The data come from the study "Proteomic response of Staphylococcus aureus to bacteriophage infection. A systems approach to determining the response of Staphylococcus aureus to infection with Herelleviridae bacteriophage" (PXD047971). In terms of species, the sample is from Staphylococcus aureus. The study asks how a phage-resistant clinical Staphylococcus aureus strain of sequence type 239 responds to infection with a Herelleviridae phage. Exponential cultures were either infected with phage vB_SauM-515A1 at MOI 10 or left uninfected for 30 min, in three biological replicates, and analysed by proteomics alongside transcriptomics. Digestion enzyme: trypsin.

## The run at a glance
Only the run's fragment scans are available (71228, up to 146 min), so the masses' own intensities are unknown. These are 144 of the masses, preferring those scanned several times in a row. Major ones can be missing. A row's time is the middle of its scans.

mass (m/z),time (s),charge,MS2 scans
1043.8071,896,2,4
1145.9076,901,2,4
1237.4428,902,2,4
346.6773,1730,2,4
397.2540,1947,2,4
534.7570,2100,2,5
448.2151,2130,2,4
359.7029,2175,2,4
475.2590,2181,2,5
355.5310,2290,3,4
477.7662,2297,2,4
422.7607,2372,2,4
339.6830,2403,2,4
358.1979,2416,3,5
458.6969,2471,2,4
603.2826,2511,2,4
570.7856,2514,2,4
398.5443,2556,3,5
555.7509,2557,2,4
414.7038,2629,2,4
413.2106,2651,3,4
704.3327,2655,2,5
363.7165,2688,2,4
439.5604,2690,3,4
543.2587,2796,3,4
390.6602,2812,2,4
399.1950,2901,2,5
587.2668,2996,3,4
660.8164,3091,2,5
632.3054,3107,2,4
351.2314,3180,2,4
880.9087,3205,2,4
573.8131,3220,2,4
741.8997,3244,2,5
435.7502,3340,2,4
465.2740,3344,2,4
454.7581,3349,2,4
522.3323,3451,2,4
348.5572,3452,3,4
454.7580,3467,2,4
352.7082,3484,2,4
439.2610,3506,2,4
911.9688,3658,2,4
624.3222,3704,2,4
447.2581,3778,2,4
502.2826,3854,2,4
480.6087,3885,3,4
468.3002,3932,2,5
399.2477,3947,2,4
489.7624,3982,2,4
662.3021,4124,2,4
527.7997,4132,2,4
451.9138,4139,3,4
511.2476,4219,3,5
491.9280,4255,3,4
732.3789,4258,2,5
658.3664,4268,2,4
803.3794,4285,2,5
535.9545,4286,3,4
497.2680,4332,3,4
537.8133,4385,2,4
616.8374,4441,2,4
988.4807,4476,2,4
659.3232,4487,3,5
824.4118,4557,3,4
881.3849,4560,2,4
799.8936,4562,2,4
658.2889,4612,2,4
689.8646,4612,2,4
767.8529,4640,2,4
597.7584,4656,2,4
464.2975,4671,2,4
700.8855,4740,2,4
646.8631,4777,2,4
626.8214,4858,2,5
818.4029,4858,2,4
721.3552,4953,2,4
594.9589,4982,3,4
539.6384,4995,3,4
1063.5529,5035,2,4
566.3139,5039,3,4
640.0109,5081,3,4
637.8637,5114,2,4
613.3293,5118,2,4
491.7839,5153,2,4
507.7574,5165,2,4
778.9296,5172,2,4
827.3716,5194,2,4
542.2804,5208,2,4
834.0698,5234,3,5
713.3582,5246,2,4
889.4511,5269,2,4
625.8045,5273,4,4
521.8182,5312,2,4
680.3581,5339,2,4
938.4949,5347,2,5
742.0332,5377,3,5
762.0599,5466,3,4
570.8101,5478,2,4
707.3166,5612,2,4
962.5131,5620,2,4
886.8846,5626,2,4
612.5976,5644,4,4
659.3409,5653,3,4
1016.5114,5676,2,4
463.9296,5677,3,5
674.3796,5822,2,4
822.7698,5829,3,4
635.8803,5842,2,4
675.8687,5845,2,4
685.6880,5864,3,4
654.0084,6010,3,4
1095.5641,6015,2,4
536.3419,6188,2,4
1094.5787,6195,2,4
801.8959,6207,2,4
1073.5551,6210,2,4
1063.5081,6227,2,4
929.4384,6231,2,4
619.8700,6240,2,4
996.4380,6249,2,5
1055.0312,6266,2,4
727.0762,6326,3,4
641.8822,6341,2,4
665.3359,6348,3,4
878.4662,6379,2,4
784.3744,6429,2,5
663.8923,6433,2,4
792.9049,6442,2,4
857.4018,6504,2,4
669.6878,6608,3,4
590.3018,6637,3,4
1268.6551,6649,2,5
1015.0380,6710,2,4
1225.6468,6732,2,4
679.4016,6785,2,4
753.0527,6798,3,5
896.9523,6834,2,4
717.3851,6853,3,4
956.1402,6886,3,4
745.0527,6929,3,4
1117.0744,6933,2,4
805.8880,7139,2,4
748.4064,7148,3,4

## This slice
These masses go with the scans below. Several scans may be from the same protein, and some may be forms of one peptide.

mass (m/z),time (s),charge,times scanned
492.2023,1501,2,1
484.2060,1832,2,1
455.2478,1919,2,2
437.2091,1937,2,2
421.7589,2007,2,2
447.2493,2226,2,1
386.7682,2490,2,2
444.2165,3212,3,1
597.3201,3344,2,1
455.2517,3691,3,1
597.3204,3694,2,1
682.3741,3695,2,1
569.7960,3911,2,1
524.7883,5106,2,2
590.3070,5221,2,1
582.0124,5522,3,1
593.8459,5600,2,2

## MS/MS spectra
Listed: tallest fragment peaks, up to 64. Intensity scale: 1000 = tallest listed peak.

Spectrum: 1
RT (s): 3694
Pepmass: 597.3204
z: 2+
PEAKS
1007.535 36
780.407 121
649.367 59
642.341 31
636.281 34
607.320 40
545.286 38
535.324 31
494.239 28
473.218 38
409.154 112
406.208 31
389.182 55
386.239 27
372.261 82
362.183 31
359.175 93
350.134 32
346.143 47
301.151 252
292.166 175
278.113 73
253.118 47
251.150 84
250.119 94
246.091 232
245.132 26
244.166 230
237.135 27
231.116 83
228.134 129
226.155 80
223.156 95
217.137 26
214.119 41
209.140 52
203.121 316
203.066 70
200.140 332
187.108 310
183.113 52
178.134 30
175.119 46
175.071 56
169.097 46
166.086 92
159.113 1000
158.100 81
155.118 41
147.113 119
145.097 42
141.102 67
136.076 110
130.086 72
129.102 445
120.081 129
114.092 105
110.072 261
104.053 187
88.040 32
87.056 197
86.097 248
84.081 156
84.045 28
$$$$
What each peak is:
- 147.113: y1
- 244.166: y2
- 372.261: y3
- 535.324: y4
- 649.367: y5
- 780.407: y6
- 1007.535: y8
- 187.108: b2
- 301.151: b3
- 129.102: y1-H2O
- 130.086: y1-NH3
- 226.155: y2-H2O
- 545.286: y9-NH3 2+
- 169.097: b2-H2O
- 159.113: a2
- 359.175: internal NIM
- 406.208: internal NYK
- 409.154: internal MNY
- 473.218: internal NIMN
- 84.081: immonium K-NH3
- 86.097: immonium L/I
- 87.056: immonium N
- 104.053: immonium M
- 136.076: immonium Y
First choice: SVNIMNYKPK (very high, 99%)

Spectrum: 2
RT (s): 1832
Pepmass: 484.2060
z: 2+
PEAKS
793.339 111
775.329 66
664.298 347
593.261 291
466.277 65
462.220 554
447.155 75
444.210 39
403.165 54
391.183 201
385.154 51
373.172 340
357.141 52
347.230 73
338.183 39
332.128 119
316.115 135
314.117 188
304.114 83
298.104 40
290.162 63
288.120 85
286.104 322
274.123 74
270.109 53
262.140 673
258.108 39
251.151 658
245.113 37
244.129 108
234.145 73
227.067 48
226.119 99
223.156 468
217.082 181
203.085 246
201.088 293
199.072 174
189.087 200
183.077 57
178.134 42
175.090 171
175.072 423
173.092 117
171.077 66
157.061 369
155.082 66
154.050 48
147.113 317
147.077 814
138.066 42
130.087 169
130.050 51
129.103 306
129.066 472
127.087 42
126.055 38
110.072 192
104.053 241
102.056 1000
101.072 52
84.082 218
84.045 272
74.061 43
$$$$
What each peak is:
- 147.113: y1
- 262.140: y2
- 391.183: y3
- 462.220: y4
- 593.261: y5
- 664.298: y6
- 793.339: y7
- 175.072: b2
- 304.114: b3
- 129.103: y1-H2O
- 130.087: y1-NH3
- 244.129: y2-H2O
- 245.113: y2-NH3
- 373.172: y3-H2O
- 444.210: y4-H2O
- 775.329: y7-H2O
- 157.061: b2-H2O
- 286.104: b3-H2O
- 357.141: b4-H2O
- 147.077: a2
- 173.092: internal EA-CO
- 175.090: internal AM-CO
- 183.077: internal EA-H2O
- 189.087: internal SE-CO
- 199.072: internal SE-H2O
- 201.088: internal EA
- 203.085: internal AM
- 217.082: internal SE
- 270.109: internal SEA-H2O
- 274.123: internal AMA
- 288.120: internal SEA
- 298.104: internal AED-H2O
- 314.117: internal EAM-H2O
- 316.115: internal AED
- 332.128: internal EAM
- 403.165: internal EAMA
- 447.155: internal MAED
- 84.045: immonium E-H2O
- 84.082: immonium K-NH3
- 102.056: immonium E
- 104.053: immonium M
First choice: SSEAMAEDK (very high, 99%)

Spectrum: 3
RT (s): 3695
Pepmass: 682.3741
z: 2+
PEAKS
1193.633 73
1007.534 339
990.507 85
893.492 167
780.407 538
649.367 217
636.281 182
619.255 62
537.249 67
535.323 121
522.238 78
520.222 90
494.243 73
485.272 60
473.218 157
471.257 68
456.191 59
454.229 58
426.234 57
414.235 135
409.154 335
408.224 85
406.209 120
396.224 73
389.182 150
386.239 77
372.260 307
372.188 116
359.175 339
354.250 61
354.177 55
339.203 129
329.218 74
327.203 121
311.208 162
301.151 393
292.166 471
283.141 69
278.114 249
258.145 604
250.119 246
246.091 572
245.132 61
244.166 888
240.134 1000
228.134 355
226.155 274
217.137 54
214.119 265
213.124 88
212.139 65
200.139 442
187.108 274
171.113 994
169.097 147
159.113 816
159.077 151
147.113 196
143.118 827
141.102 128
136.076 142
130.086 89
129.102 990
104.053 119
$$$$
Against scan 1, the neutral mass is about 170.11 Da heavier. Shared peaks include scan 1's y1, y2, y3, y4, y5, y6 and y8. Shifted by that mass: that scan's b3 to 471.257 (b5 here).
What each peak is:
- 147.113: y1
- 244.166: y2
- 372.260: y3
- 535.323: y4
- 649.367: y5
- 780.407: y6
- 893.492: y7
- 1007.534: y8
- 1193.633: y10
- 171.113: b2
- 258.145: b3
- 471.257: b5
- 129.102: y1-H2O
- 130.086: y1-NH3
- 226.155: y2-H2O
- 354.250: y3-H2O
- 990.507: y8-NH3
- 240.134: b3-H2O
- 339.203: b4-H2O
- 454.229: b5-NH3
- 143.118: a2
- 159.077: internal AS
- 159.113: internal SV-CO
- 169.097: internal SV-H2O
- 187.108: internal SV
- 200.139: internal NI-CO
- 214.119: internal VN
- 217.137: internal IM-CO
- 228.134: internal NI
- 245.132: internal IM
- 246.091: internal MN
- 250.119: internal NY-CO
- 278.114: internal NY
- 283.141: internal SVN-H2O
- 292.166: internal YK
- 301.151: internal SVN
- 327.203: internal VNI
- 359.175: internal NIM
- 372.188: internal ASVN
- 406.209: internal NYK
- 409.154: internal MNY
- 414.235: internal SVNI
- 473.218: internal NIMN
- 522.238: internal IMNY
- 537.249: internal MNYK
- 104.053: immonium M
- 136.076: immonium Y
First choice: VASVNIMNYKPK (very high, 99%)

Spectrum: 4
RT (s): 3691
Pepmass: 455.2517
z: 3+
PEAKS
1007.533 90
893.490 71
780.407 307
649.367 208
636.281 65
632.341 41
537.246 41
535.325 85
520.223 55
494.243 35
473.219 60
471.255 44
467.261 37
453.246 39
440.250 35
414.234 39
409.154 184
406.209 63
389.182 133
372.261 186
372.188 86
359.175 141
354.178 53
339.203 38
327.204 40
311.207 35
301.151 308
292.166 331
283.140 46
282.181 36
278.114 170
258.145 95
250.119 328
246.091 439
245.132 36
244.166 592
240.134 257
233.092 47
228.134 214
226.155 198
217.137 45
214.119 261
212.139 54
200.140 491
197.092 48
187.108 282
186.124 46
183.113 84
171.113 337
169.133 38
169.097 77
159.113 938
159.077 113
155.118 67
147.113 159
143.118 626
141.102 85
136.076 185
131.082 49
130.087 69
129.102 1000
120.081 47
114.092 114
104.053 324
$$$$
The same neutral mass as scan 3, in a different charge state and at about the same time. The peaks in common include scan 3's y1, y2, y3, y4, y5, y6, y7 and y8.
What each peak is:
- 147.113: y1
- 244.166: y2
- 372.261: y3
- 535.325: y4
- 649.367: y5
- 780.407: y6
- 893.490: y7
- 1007.533: y8
- 171.113: b2
- 258.145: b3
- 471.255: b5
- 129.102: y1-H2O
- 130.087: y1-NH3
- 226.155: y2-H2O
- 632.341: y5-NH3
- 240.134: b3-H2O
- 339.203: b4-H2O
- 453.246: b5-H2O
- 143.118: a2
- 283.140: internal SVN-H2O
- 301.151: internal SVN
- 327.204: internal VNI
- 359.175: internal NIM
- 372.188: internal ASVN
- 406.209: internal NYK
- 409.154: internal MNY
- 414.234: internal SVNI
- 473.219: internal NIMN
- 537.246: internal MNYK
- 104.053: immonium M
- 136.076: immonium Y
First choice: VASVNIMNYKPK (very high, 99%)

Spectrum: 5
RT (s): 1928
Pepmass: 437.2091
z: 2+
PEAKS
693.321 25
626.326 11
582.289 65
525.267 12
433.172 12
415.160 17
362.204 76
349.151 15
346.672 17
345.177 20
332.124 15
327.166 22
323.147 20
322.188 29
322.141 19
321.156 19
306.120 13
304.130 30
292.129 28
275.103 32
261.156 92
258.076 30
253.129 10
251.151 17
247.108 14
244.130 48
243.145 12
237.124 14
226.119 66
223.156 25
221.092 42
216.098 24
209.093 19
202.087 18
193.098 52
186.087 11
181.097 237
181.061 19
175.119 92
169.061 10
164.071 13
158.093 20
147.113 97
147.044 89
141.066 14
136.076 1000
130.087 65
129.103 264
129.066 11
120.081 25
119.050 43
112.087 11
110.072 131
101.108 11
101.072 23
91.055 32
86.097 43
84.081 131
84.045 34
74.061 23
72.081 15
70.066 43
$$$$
What each peak is:
- 147.113: y1
- 261.156: y2
- 362.204: y3
- 525.267: y4
- 582.289: y5
- 292.129: b2
- 349.151: b3
- 129.103: y1-H2O
- 130.087: y1-NH3
- 243.145: y2-H2O
- 244.130: y2-NH3
- 345.177: y3-NH3
- 693.321: y6-NH3
- 346.672: y6-H2O 2+
- 275.103: b2-NH3
- 332.124: b3-NH3
- 321.156: a3
- 158.093: internal QG-CO
- 186.087: internal QG
- 193.098: internal GY-CO
- 216.098: internal TN
- 221.092: internal GY
- 304.130: internal GYT-H2O
- 322.141: internal GYT
- 74.061: immonium T
- 84.045: immonium Q-NH3
- 84.081: immonium K-NH3
- 101.072: immonium Q
- 101.108: immonium K
- 136.076: immonium Y
First choice: YQGYTNK (very high, 99%)

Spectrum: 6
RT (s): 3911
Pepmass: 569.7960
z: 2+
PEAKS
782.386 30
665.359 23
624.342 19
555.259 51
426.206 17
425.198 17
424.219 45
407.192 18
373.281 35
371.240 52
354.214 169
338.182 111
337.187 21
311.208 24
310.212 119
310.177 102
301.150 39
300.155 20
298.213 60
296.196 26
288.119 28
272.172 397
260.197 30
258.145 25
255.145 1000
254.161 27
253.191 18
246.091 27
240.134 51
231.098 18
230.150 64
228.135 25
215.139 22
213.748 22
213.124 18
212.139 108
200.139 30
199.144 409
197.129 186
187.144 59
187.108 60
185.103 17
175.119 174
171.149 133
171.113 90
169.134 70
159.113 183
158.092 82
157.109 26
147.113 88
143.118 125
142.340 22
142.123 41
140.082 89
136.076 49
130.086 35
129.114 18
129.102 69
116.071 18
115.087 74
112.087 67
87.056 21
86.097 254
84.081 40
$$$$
Against scan 4, the neutral mass is about 225.16 Da lighter. Shared peaks include that scan's b2, b3 and y1. Moved by the same mass: that scan's y4 to 310.177 (y2 here), y5 to 424.219 (y3 here), y6 to 555.259 (y4 here), y8 to 782.386 (y6 here).
What each peak is:
- 147.113: y1
- 310.177: y2
- 424.219: y3
- 555.259: y4
- 782.386: y6
- 171.113: b2
- 258.145: b3
- 129.102: y1-H2O
- 130.086: y1-NH3
- 407.192: y3-NH3
- 240.134: b3-H2O
- 143.118: a2
- 230.150: a3
- 84.081: immonium K-NH3
- 86.097: immonium L/I
- 87.056: immonium N
- 136.076: immonium Y
First choice: VASVNIMNYK (high, 90%)

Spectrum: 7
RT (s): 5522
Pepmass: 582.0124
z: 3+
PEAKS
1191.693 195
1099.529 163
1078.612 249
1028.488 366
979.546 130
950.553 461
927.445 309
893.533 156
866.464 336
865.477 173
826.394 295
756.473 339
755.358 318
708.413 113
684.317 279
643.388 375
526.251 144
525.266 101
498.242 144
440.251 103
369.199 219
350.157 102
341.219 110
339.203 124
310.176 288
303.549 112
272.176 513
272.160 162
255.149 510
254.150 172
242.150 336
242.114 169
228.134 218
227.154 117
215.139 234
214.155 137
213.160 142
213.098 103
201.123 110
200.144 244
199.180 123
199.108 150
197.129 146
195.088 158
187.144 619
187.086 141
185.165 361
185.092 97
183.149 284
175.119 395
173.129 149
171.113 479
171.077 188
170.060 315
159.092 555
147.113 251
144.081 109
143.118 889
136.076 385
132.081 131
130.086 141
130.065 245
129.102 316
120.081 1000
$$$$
What each peak is:
- 175.119: y1
- 643.388: y5
- 756.473: y6
- 893.533: y7
- 950.553: y8
- 1078.612: y9
- 1191.693: y10
- 199.108: b2
- 440.251: b4
- 708.413: y12-NH3 2+
- 171.113: a2
First choice: TPLQIIQGHLNLIQR (very high, 99%)
Further peaks fit a co-eluting peptide: GITITSAATTAAWEGHR (3+, m/z 581.63): b3 272.160, y3 369.199, y4 498.242, y5 684.317, y6 755.358, y7 826.394, y8 927.445, y9 1028.488, y10 1099.529

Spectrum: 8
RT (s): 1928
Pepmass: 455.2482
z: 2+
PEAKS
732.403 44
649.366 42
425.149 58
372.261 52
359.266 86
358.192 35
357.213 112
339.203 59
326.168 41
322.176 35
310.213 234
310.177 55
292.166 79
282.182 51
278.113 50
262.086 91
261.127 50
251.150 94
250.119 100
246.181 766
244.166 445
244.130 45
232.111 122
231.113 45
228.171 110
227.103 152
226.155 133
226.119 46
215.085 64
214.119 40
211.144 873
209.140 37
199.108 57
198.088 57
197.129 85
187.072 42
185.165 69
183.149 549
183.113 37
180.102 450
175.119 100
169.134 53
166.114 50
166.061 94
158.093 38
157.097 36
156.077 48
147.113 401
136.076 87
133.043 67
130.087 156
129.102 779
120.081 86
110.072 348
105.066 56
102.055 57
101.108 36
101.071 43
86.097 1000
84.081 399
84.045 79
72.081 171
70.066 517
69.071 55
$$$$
Relative to scan 1, this peptide measures about 284.14 Da lighter. Recurring here: that scan's y1, y2, y3 and y5.
What each peak is:
- 147.113: y1
- 244.166: y2
- 372.261: y3
- 649.366: y5
- 261.127: b2
- 129.102: y1-H2O
- 130.087: y1-NH3
- 226.155: y2-H2O
- 732.403: y6-CH4SO
- 197.129: b2-CH4SO
- 425.149: internal M(ox)NY
- 70.066: immonium P
- 84.081: immonium K-NH3
- 86.097: immonium L/I
- 101.108: immonium K
- 136.076: immonium Y
First choice: IM(ox)NYKPK (low, 55%)

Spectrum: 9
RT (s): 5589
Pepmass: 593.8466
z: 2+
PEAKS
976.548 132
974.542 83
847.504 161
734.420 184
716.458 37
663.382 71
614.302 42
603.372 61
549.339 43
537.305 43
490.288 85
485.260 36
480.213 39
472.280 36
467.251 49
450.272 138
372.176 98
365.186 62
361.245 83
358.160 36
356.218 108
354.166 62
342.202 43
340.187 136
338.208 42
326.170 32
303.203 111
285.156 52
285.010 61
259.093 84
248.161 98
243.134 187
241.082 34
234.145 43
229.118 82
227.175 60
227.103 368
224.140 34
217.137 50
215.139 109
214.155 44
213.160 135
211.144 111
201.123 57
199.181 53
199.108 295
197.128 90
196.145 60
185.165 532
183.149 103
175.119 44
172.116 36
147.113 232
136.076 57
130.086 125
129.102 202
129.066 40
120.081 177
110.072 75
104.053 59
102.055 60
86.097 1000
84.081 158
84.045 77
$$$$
What each peak is:
- 147.113: y1
- 248.161: y2
- 361.245: y3
- 490.288: y4
- 603.372: y5
- 716.458: y6
- 974.542: y8
- 537.305: y9 2+
- 213.160: b2
- 342.202: b3
- 129.102: y1-H2O
- 130.086: y1-NH3
- 472.280: y4-H2O
- 185.165: a2
- 338.208: internal ELL-H2O
- 354.166: internal EEL-H2O
- 356.218: internal ELL
- 358.160: internal VEE
- 372.176: internal EEL
- 485.260: internal EELL
- 84.045: immonium E-H2O
- 84.081: immonium K-NH3
- 86.097: immonium L/I
- 102.055: immonium E
First choice: LVEELLELTK (high, 90%)
Further peaks fit a co-eluting peptide: LPEIANVFGVK (2+, m/z 593.85): b2 211.144, y3 303.203, b3 340.187, y4 450.272, y5 549.339, y6 663.382, y7 734.420, y8 847.504, y9 976.548

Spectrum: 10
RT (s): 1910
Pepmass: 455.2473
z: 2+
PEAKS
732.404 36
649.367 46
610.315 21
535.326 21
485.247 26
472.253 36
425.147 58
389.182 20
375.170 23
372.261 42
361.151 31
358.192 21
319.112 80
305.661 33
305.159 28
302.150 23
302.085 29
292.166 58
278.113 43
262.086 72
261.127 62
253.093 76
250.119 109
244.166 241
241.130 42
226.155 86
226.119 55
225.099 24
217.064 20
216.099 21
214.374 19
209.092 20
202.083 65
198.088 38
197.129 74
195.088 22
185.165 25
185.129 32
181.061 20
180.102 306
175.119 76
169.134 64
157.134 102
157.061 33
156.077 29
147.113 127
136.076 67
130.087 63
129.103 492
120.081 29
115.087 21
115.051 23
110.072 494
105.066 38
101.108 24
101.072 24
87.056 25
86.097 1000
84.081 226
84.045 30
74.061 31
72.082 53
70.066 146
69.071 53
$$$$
Against scan 1, this peptide measures about 284.15 Da lighter. Recurring here: scan 1's y1, y2, y3, y4 and y5.
What each peak is:
- 147.113: y1
- 244.166: y2
- 372.261: y3
- 535.326: y4
- 649.367: y5
- 261.127: b2
- 375.170: b3
- 129.103: y1-H2O
- 130.087: y1-NH3
- 226.155: y2-H2O
- 732.404: y6-CH4SO
- 197.129: b2-CH4SO
- 425.147: internal M(ox)NY
- 70.066: immonium P
- 84.081: immonium K-NH3
- 86.097: immonium L/I
- 87.056: immonium N
- 101.108: immonium K
- 136.076: immonium Y
First choice: IM(ox)NYKPK (moderate, 80%)

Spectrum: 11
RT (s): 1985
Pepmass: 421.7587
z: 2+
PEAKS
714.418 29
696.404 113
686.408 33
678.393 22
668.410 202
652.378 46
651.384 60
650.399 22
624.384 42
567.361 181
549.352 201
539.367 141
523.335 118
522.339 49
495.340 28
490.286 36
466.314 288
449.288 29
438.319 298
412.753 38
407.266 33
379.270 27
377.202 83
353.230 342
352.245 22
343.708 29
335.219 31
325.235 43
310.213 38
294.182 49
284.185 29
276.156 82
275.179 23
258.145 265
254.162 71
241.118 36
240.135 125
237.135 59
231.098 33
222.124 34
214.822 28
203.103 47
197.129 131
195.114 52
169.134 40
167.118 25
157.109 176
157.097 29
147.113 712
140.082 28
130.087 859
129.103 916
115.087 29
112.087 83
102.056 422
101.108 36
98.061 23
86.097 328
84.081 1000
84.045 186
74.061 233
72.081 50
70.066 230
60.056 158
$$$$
What each peak is:
- 147.113: y1
- 276.156: y2
- 377.202: y3
- 490.286: y4
- 686.408: y6
- 343.708: y6 2+
- 254.162: b2
- 353.230: b3
- 466.314: b4
- 567.361: b5
- 284.185: b5 2+
- 696.404: b6
- 129.103: y1-H2O
- 130.087: y1-NH3
- 258.145: y2-H2O
- 237.135: b2-NH3
- 335.219: b3-H2O
- 449.288: b4-NH3
- 549.352: b5-H2O
- 275.179: b5-H2O 2+
- 678.393: b6-H2O
- 325.235: a3
- 438.319: a4
- 539.367: a5
- 668.410: a6
- 412.753: p-H2O 2+
- 169.134: internal PV-CO
- 197.129: internal PV
- 203.103: internal TE-CO
- 231.098: internal TE
- 310.213: internal PVI
- 70.066: immonium P
- 72.081: immonium V
- 74.061: immonium T
- 84.045: immonium E-H2O
- 84.081: immonium K-NH3
- 86.097: immonium L/I
- 101.108: immonium K
- 102.056: immonium E
- 112.087: immonium R-NH3
First choice: RPVITEK (very high, 99%)

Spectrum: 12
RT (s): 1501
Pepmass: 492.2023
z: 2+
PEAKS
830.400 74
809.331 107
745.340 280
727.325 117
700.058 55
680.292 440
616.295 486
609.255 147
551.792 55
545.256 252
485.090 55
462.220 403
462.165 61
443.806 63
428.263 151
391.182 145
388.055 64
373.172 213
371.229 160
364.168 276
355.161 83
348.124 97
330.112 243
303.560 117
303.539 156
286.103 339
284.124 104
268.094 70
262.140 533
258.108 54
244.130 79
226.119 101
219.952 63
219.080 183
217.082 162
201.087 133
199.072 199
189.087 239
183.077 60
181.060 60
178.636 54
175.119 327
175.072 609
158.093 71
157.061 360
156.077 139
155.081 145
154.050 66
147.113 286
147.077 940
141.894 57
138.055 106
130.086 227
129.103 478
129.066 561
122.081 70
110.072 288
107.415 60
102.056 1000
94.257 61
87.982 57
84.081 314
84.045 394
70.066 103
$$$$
Compared with scan 2, this peptide measures about 15.99 Da heavier. The peaks in common include that scan's b2, y1, y2, y3 and y4. Moved by the same mass: scan 2's y5 to 609.255, y6 to 680.292, y7 to 809.331.
What each peak is:
- 147.113: y1
- 262.140: y2
- 391.182: y3
- 462.220: y4
- 609.255: y5
- 680.292: y6
- 809.331: y7
- 175.072: b2
- 129.103: y1-H2O
- 130.086: y1-NH3
- 244.130: y2-H2O
- 373.172: y3-H2O
- 545.256: y5-CH4SO
- 616.295: y6-CH4SO
- 745.340: y7-CH4SO
- 157.061: b2-H2O
- 286.103: b3-H2O
- 147.077: a2
- 330.112: internal EAM(ox)-H2O
- 348.124: internal EAM(ox)
- 84.045: immonium E-H2O
- 84.081: immonium K-NH3
- 102.056: immonium E
First choice: SSEAM(ox)AEDK (very high, 99%)

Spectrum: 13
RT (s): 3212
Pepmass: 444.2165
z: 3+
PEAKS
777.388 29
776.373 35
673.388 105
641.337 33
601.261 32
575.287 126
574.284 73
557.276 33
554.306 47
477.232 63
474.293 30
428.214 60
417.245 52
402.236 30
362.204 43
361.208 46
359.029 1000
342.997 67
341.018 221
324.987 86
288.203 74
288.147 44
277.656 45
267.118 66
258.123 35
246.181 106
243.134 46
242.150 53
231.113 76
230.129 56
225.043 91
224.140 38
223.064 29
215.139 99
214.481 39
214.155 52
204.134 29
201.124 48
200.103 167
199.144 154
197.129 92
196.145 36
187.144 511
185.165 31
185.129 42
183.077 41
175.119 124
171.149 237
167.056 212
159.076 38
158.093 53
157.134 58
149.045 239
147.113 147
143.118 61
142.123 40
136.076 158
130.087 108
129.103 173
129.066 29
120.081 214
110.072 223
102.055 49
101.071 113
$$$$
What each peak is:
- 175.119: y1
- 288.203: y2
- 417.245: y3
- 554.306: y4
- 277.656: y4 2+
- 641.337: y5
- 158.093: y1-NH3
- 258.123: b2-H2O
- 601.261: b5-H2O
- 101.071: a1
- 102.055: immonium E
- 110.072: immonium H
- 120.081: immonium F
First choice: QFVEDASHELR (very high, 99%)

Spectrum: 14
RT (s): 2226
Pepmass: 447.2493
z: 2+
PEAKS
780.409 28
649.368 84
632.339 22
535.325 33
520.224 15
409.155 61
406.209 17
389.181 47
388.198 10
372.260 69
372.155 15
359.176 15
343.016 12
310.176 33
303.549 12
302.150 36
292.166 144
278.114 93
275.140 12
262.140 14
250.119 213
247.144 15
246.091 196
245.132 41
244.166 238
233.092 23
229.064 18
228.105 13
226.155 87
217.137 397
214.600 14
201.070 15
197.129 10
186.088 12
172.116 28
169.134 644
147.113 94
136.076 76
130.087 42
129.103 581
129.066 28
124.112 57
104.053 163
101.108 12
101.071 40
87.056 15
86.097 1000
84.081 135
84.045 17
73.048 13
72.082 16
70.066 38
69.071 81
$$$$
Relative to scan 1, the neutral mass is about 300.14 Da lighter. The peaks in common include scan 1's y1, y2, y3, y4, y5 and y6.
What each peak is:
- 147.113: y1
- 244.166: y2
- 372.260: y3
- 535.325: y4
- 649.368: y5
- 780.409: y6
- 245.132: b2
- 359.176: b3
- 129.103: y1-H2O
- 130.087: y1-NH3
- 226.155: y2-H2O
- 632.339: y5-NH3
- 217.137: a2
- 246.091: internal MN
- 250.119: internal NY-CO
- 278.114: internal NY
- 292.166: internal YK
- 406.209: internal NYK
- 409.155: internal MNY
- 70.066: immonium P
- 84.081: immonium K-NH3
- 86.097: immonium L/I
- 87.056: immonium N
- 101.108: immonium K
- 104.053: immonium M
- 136.076: immonium Y
First choice: IMNYKPK (very high, 99%)

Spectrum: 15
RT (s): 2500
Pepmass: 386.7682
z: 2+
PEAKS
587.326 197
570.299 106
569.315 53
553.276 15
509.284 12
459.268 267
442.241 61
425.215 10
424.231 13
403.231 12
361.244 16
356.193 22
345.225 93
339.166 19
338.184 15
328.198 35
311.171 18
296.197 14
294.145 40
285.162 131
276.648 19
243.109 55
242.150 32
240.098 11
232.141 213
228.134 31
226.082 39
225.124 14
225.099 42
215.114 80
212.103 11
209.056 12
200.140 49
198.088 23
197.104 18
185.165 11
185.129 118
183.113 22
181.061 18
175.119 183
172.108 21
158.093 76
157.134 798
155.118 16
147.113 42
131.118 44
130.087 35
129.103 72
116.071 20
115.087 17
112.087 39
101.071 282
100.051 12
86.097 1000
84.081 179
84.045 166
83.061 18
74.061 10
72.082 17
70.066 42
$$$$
What each peak is: nothing assigned
First choice: no peptide assigned

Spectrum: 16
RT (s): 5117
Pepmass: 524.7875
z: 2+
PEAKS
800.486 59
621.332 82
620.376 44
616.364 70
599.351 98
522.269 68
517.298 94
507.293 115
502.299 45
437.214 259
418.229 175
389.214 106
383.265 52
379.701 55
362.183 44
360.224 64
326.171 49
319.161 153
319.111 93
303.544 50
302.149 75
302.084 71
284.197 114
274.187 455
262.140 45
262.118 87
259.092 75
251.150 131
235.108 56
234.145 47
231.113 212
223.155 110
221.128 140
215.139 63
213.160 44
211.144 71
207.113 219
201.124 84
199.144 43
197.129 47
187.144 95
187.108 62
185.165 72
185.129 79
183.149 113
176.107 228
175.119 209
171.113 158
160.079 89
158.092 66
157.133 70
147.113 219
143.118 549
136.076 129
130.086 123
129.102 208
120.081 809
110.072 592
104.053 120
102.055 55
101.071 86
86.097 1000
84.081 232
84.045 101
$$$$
What each peak is:
- 147.113: y1
- 360.224: y3
- 507.293: y4
- 620.376: y5
- 171.113: b2
- 129.102: y1-H2O
- 130.086: y1-NH3
- 143.118: a2
- 84.045: immonium E-H2O
- 84.081: immonium K-NH3
- 86.097: immonium L/I
- 102.055: immonium E
- 120.081: immonium F
First choice: AVEEIFNVK (moderate, 80%)

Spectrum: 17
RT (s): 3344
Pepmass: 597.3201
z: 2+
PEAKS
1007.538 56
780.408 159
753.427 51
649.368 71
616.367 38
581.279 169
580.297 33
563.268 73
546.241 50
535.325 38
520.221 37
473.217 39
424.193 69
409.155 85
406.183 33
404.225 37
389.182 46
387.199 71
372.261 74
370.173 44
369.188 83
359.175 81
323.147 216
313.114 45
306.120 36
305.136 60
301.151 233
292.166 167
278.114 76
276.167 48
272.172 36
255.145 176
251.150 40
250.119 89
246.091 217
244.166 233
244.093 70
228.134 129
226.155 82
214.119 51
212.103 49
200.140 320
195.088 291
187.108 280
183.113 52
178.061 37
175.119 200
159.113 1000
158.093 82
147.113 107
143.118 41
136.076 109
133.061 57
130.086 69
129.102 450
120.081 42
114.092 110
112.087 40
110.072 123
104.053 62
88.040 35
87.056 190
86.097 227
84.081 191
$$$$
The same precursor as scan 1, but 6 min earlier. Shared peaks include that scan's b3, y1, y2, y3, y4, y5, y6 and y8.
What each peak is:
- 147.113: y1
- 244.166: y2
- 372.261: y3
- 535.325: y4
- 649.368: y5
- 780.408: y6
- 1007.538: y8
- 187.108: b2
- 301.151: b3
- 129.102: y1-H2O
- 130.086: y1-NH3
- 226.155: y2-H2O
- 159.113: a2
- 359.175: internal NIM
- 409.155: internal MNY
- 473.217: internal NIMN
- 84.081: immonium K-NH3
- 86.097: immonium L/I
- 87.056: immonium N
- 104.053: immonium M
- 136.076: immonium Y
First choice: SVNIMNYKPK (very high, 99%)

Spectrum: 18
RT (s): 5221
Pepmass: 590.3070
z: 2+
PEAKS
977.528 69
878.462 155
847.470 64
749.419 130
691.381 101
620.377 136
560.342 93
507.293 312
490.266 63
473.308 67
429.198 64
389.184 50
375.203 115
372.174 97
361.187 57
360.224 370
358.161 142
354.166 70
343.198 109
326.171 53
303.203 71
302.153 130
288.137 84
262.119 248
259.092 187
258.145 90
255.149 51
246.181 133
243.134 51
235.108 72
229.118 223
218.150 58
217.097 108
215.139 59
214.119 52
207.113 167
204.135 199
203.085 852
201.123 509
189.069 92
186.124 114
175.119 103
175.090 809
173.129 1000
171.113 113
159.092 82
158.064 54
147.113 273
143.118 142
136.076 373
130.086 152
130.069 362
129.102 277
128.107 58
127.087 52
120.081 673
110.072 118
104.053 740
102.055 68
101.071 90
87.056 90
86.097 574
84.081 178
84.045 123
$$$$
What each peak is:
- 147.113: y1
- 246.181: y2
- 360.224: y3
- 507.293: y4
- 620.377: y5
- 749.419: y6
- 878.462: y7
- 977.528: y8
- 203.085: b2
- 302.153: b3
- 129.102: y1-H2O
- 130.086: y1-NH3
- 343.198: y3-NH3
- 490.266: y4-NH3
- 175.090: a2
- 143.118: internal AV-CO
- 171.113: internal AV
- 186.124: internal NV-CO
- 214.119: internal NV
- 215.139: internal EI-CO
- 229.118: internal VE
- 243.134: internal EI
- 259.092: internal EE
- 262.119: internal FN
- 354.166: internal EEI-H2O
- 358.161: internal VEE
- 361.187: internal FNV
- 372.174: internal EEI
- 375.203: internal IFN
- 429.198: internal AVEE
- 84.045: immonium E-H2O
- 84.081: immonium K-NH3
- 86.097: immonium L/I
- 87.056: immonium N
- 102.055: immonium E
- 104.053: immonium M
- 120.081: immonium F
First choice: MAVEEIFNVK (very high, 99%)
Further peaks fit a co-eluting peptide: SIMGVMSLGVGK (2+, m/z 589.82): b2 201.123, y2 204.135, y3 303.203, b4 389.184, y5 473.308, y6 560.342, y7 691.381, y9 847.470

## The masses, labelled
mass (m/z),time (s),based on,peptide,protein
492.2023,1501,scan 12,SSEAM(ox)AEDK,rplW
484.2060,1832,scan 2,SSEAMAEDK,rplW
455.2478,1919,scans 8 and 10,IM(ox)NYKPK (uncertain),"rplW, if the peptide is right"
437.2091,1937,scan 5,YQGYTNK,rplW
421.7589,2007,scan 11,RPVITEK,rplW
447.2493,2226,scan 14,IMNYKPK,rplW
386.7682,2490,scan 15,no label,-
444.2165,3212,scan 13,QFVEDASHELR,arlS
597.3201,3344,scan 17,SVNIMNYKPK,rplW
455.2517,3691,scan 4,VASVNIMNYKPK,rplW
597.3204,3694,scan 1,SVNIMNYKPK,rplW
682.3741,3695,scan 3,VASVNIMNYKPK,rplW
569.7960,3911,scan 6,VASVNIMNYK,rplW
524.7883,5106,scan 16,AVEEIFNVK (uncertain),"rplW, if the peptide is right"
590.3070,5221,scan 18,MAVEEIFNVK,rplW
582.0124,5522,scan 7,TPLQIIQGHLNLIQR,arlS
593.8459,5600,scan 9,LVEELLELTK,arlS

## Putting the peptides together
- Scans 1, 2, 3, 4, 5, 6, 11, 12, 14, 17 and 18: 8 peptides of Large ribosomal subunit protein uL23 (rplW, Q99S23). These scans cover residues 9-24, 40-61 and 68-74 of its 91 residues. Scans 8, 10 and 16 may belong here too.
- Scans 7, 9 and 13: 3 peptides of Signal transduction histidine-protein kinase ArlS (arlS, Q7A2R7). These scans cover residues 235-260 and 286-295 of its 451 residues.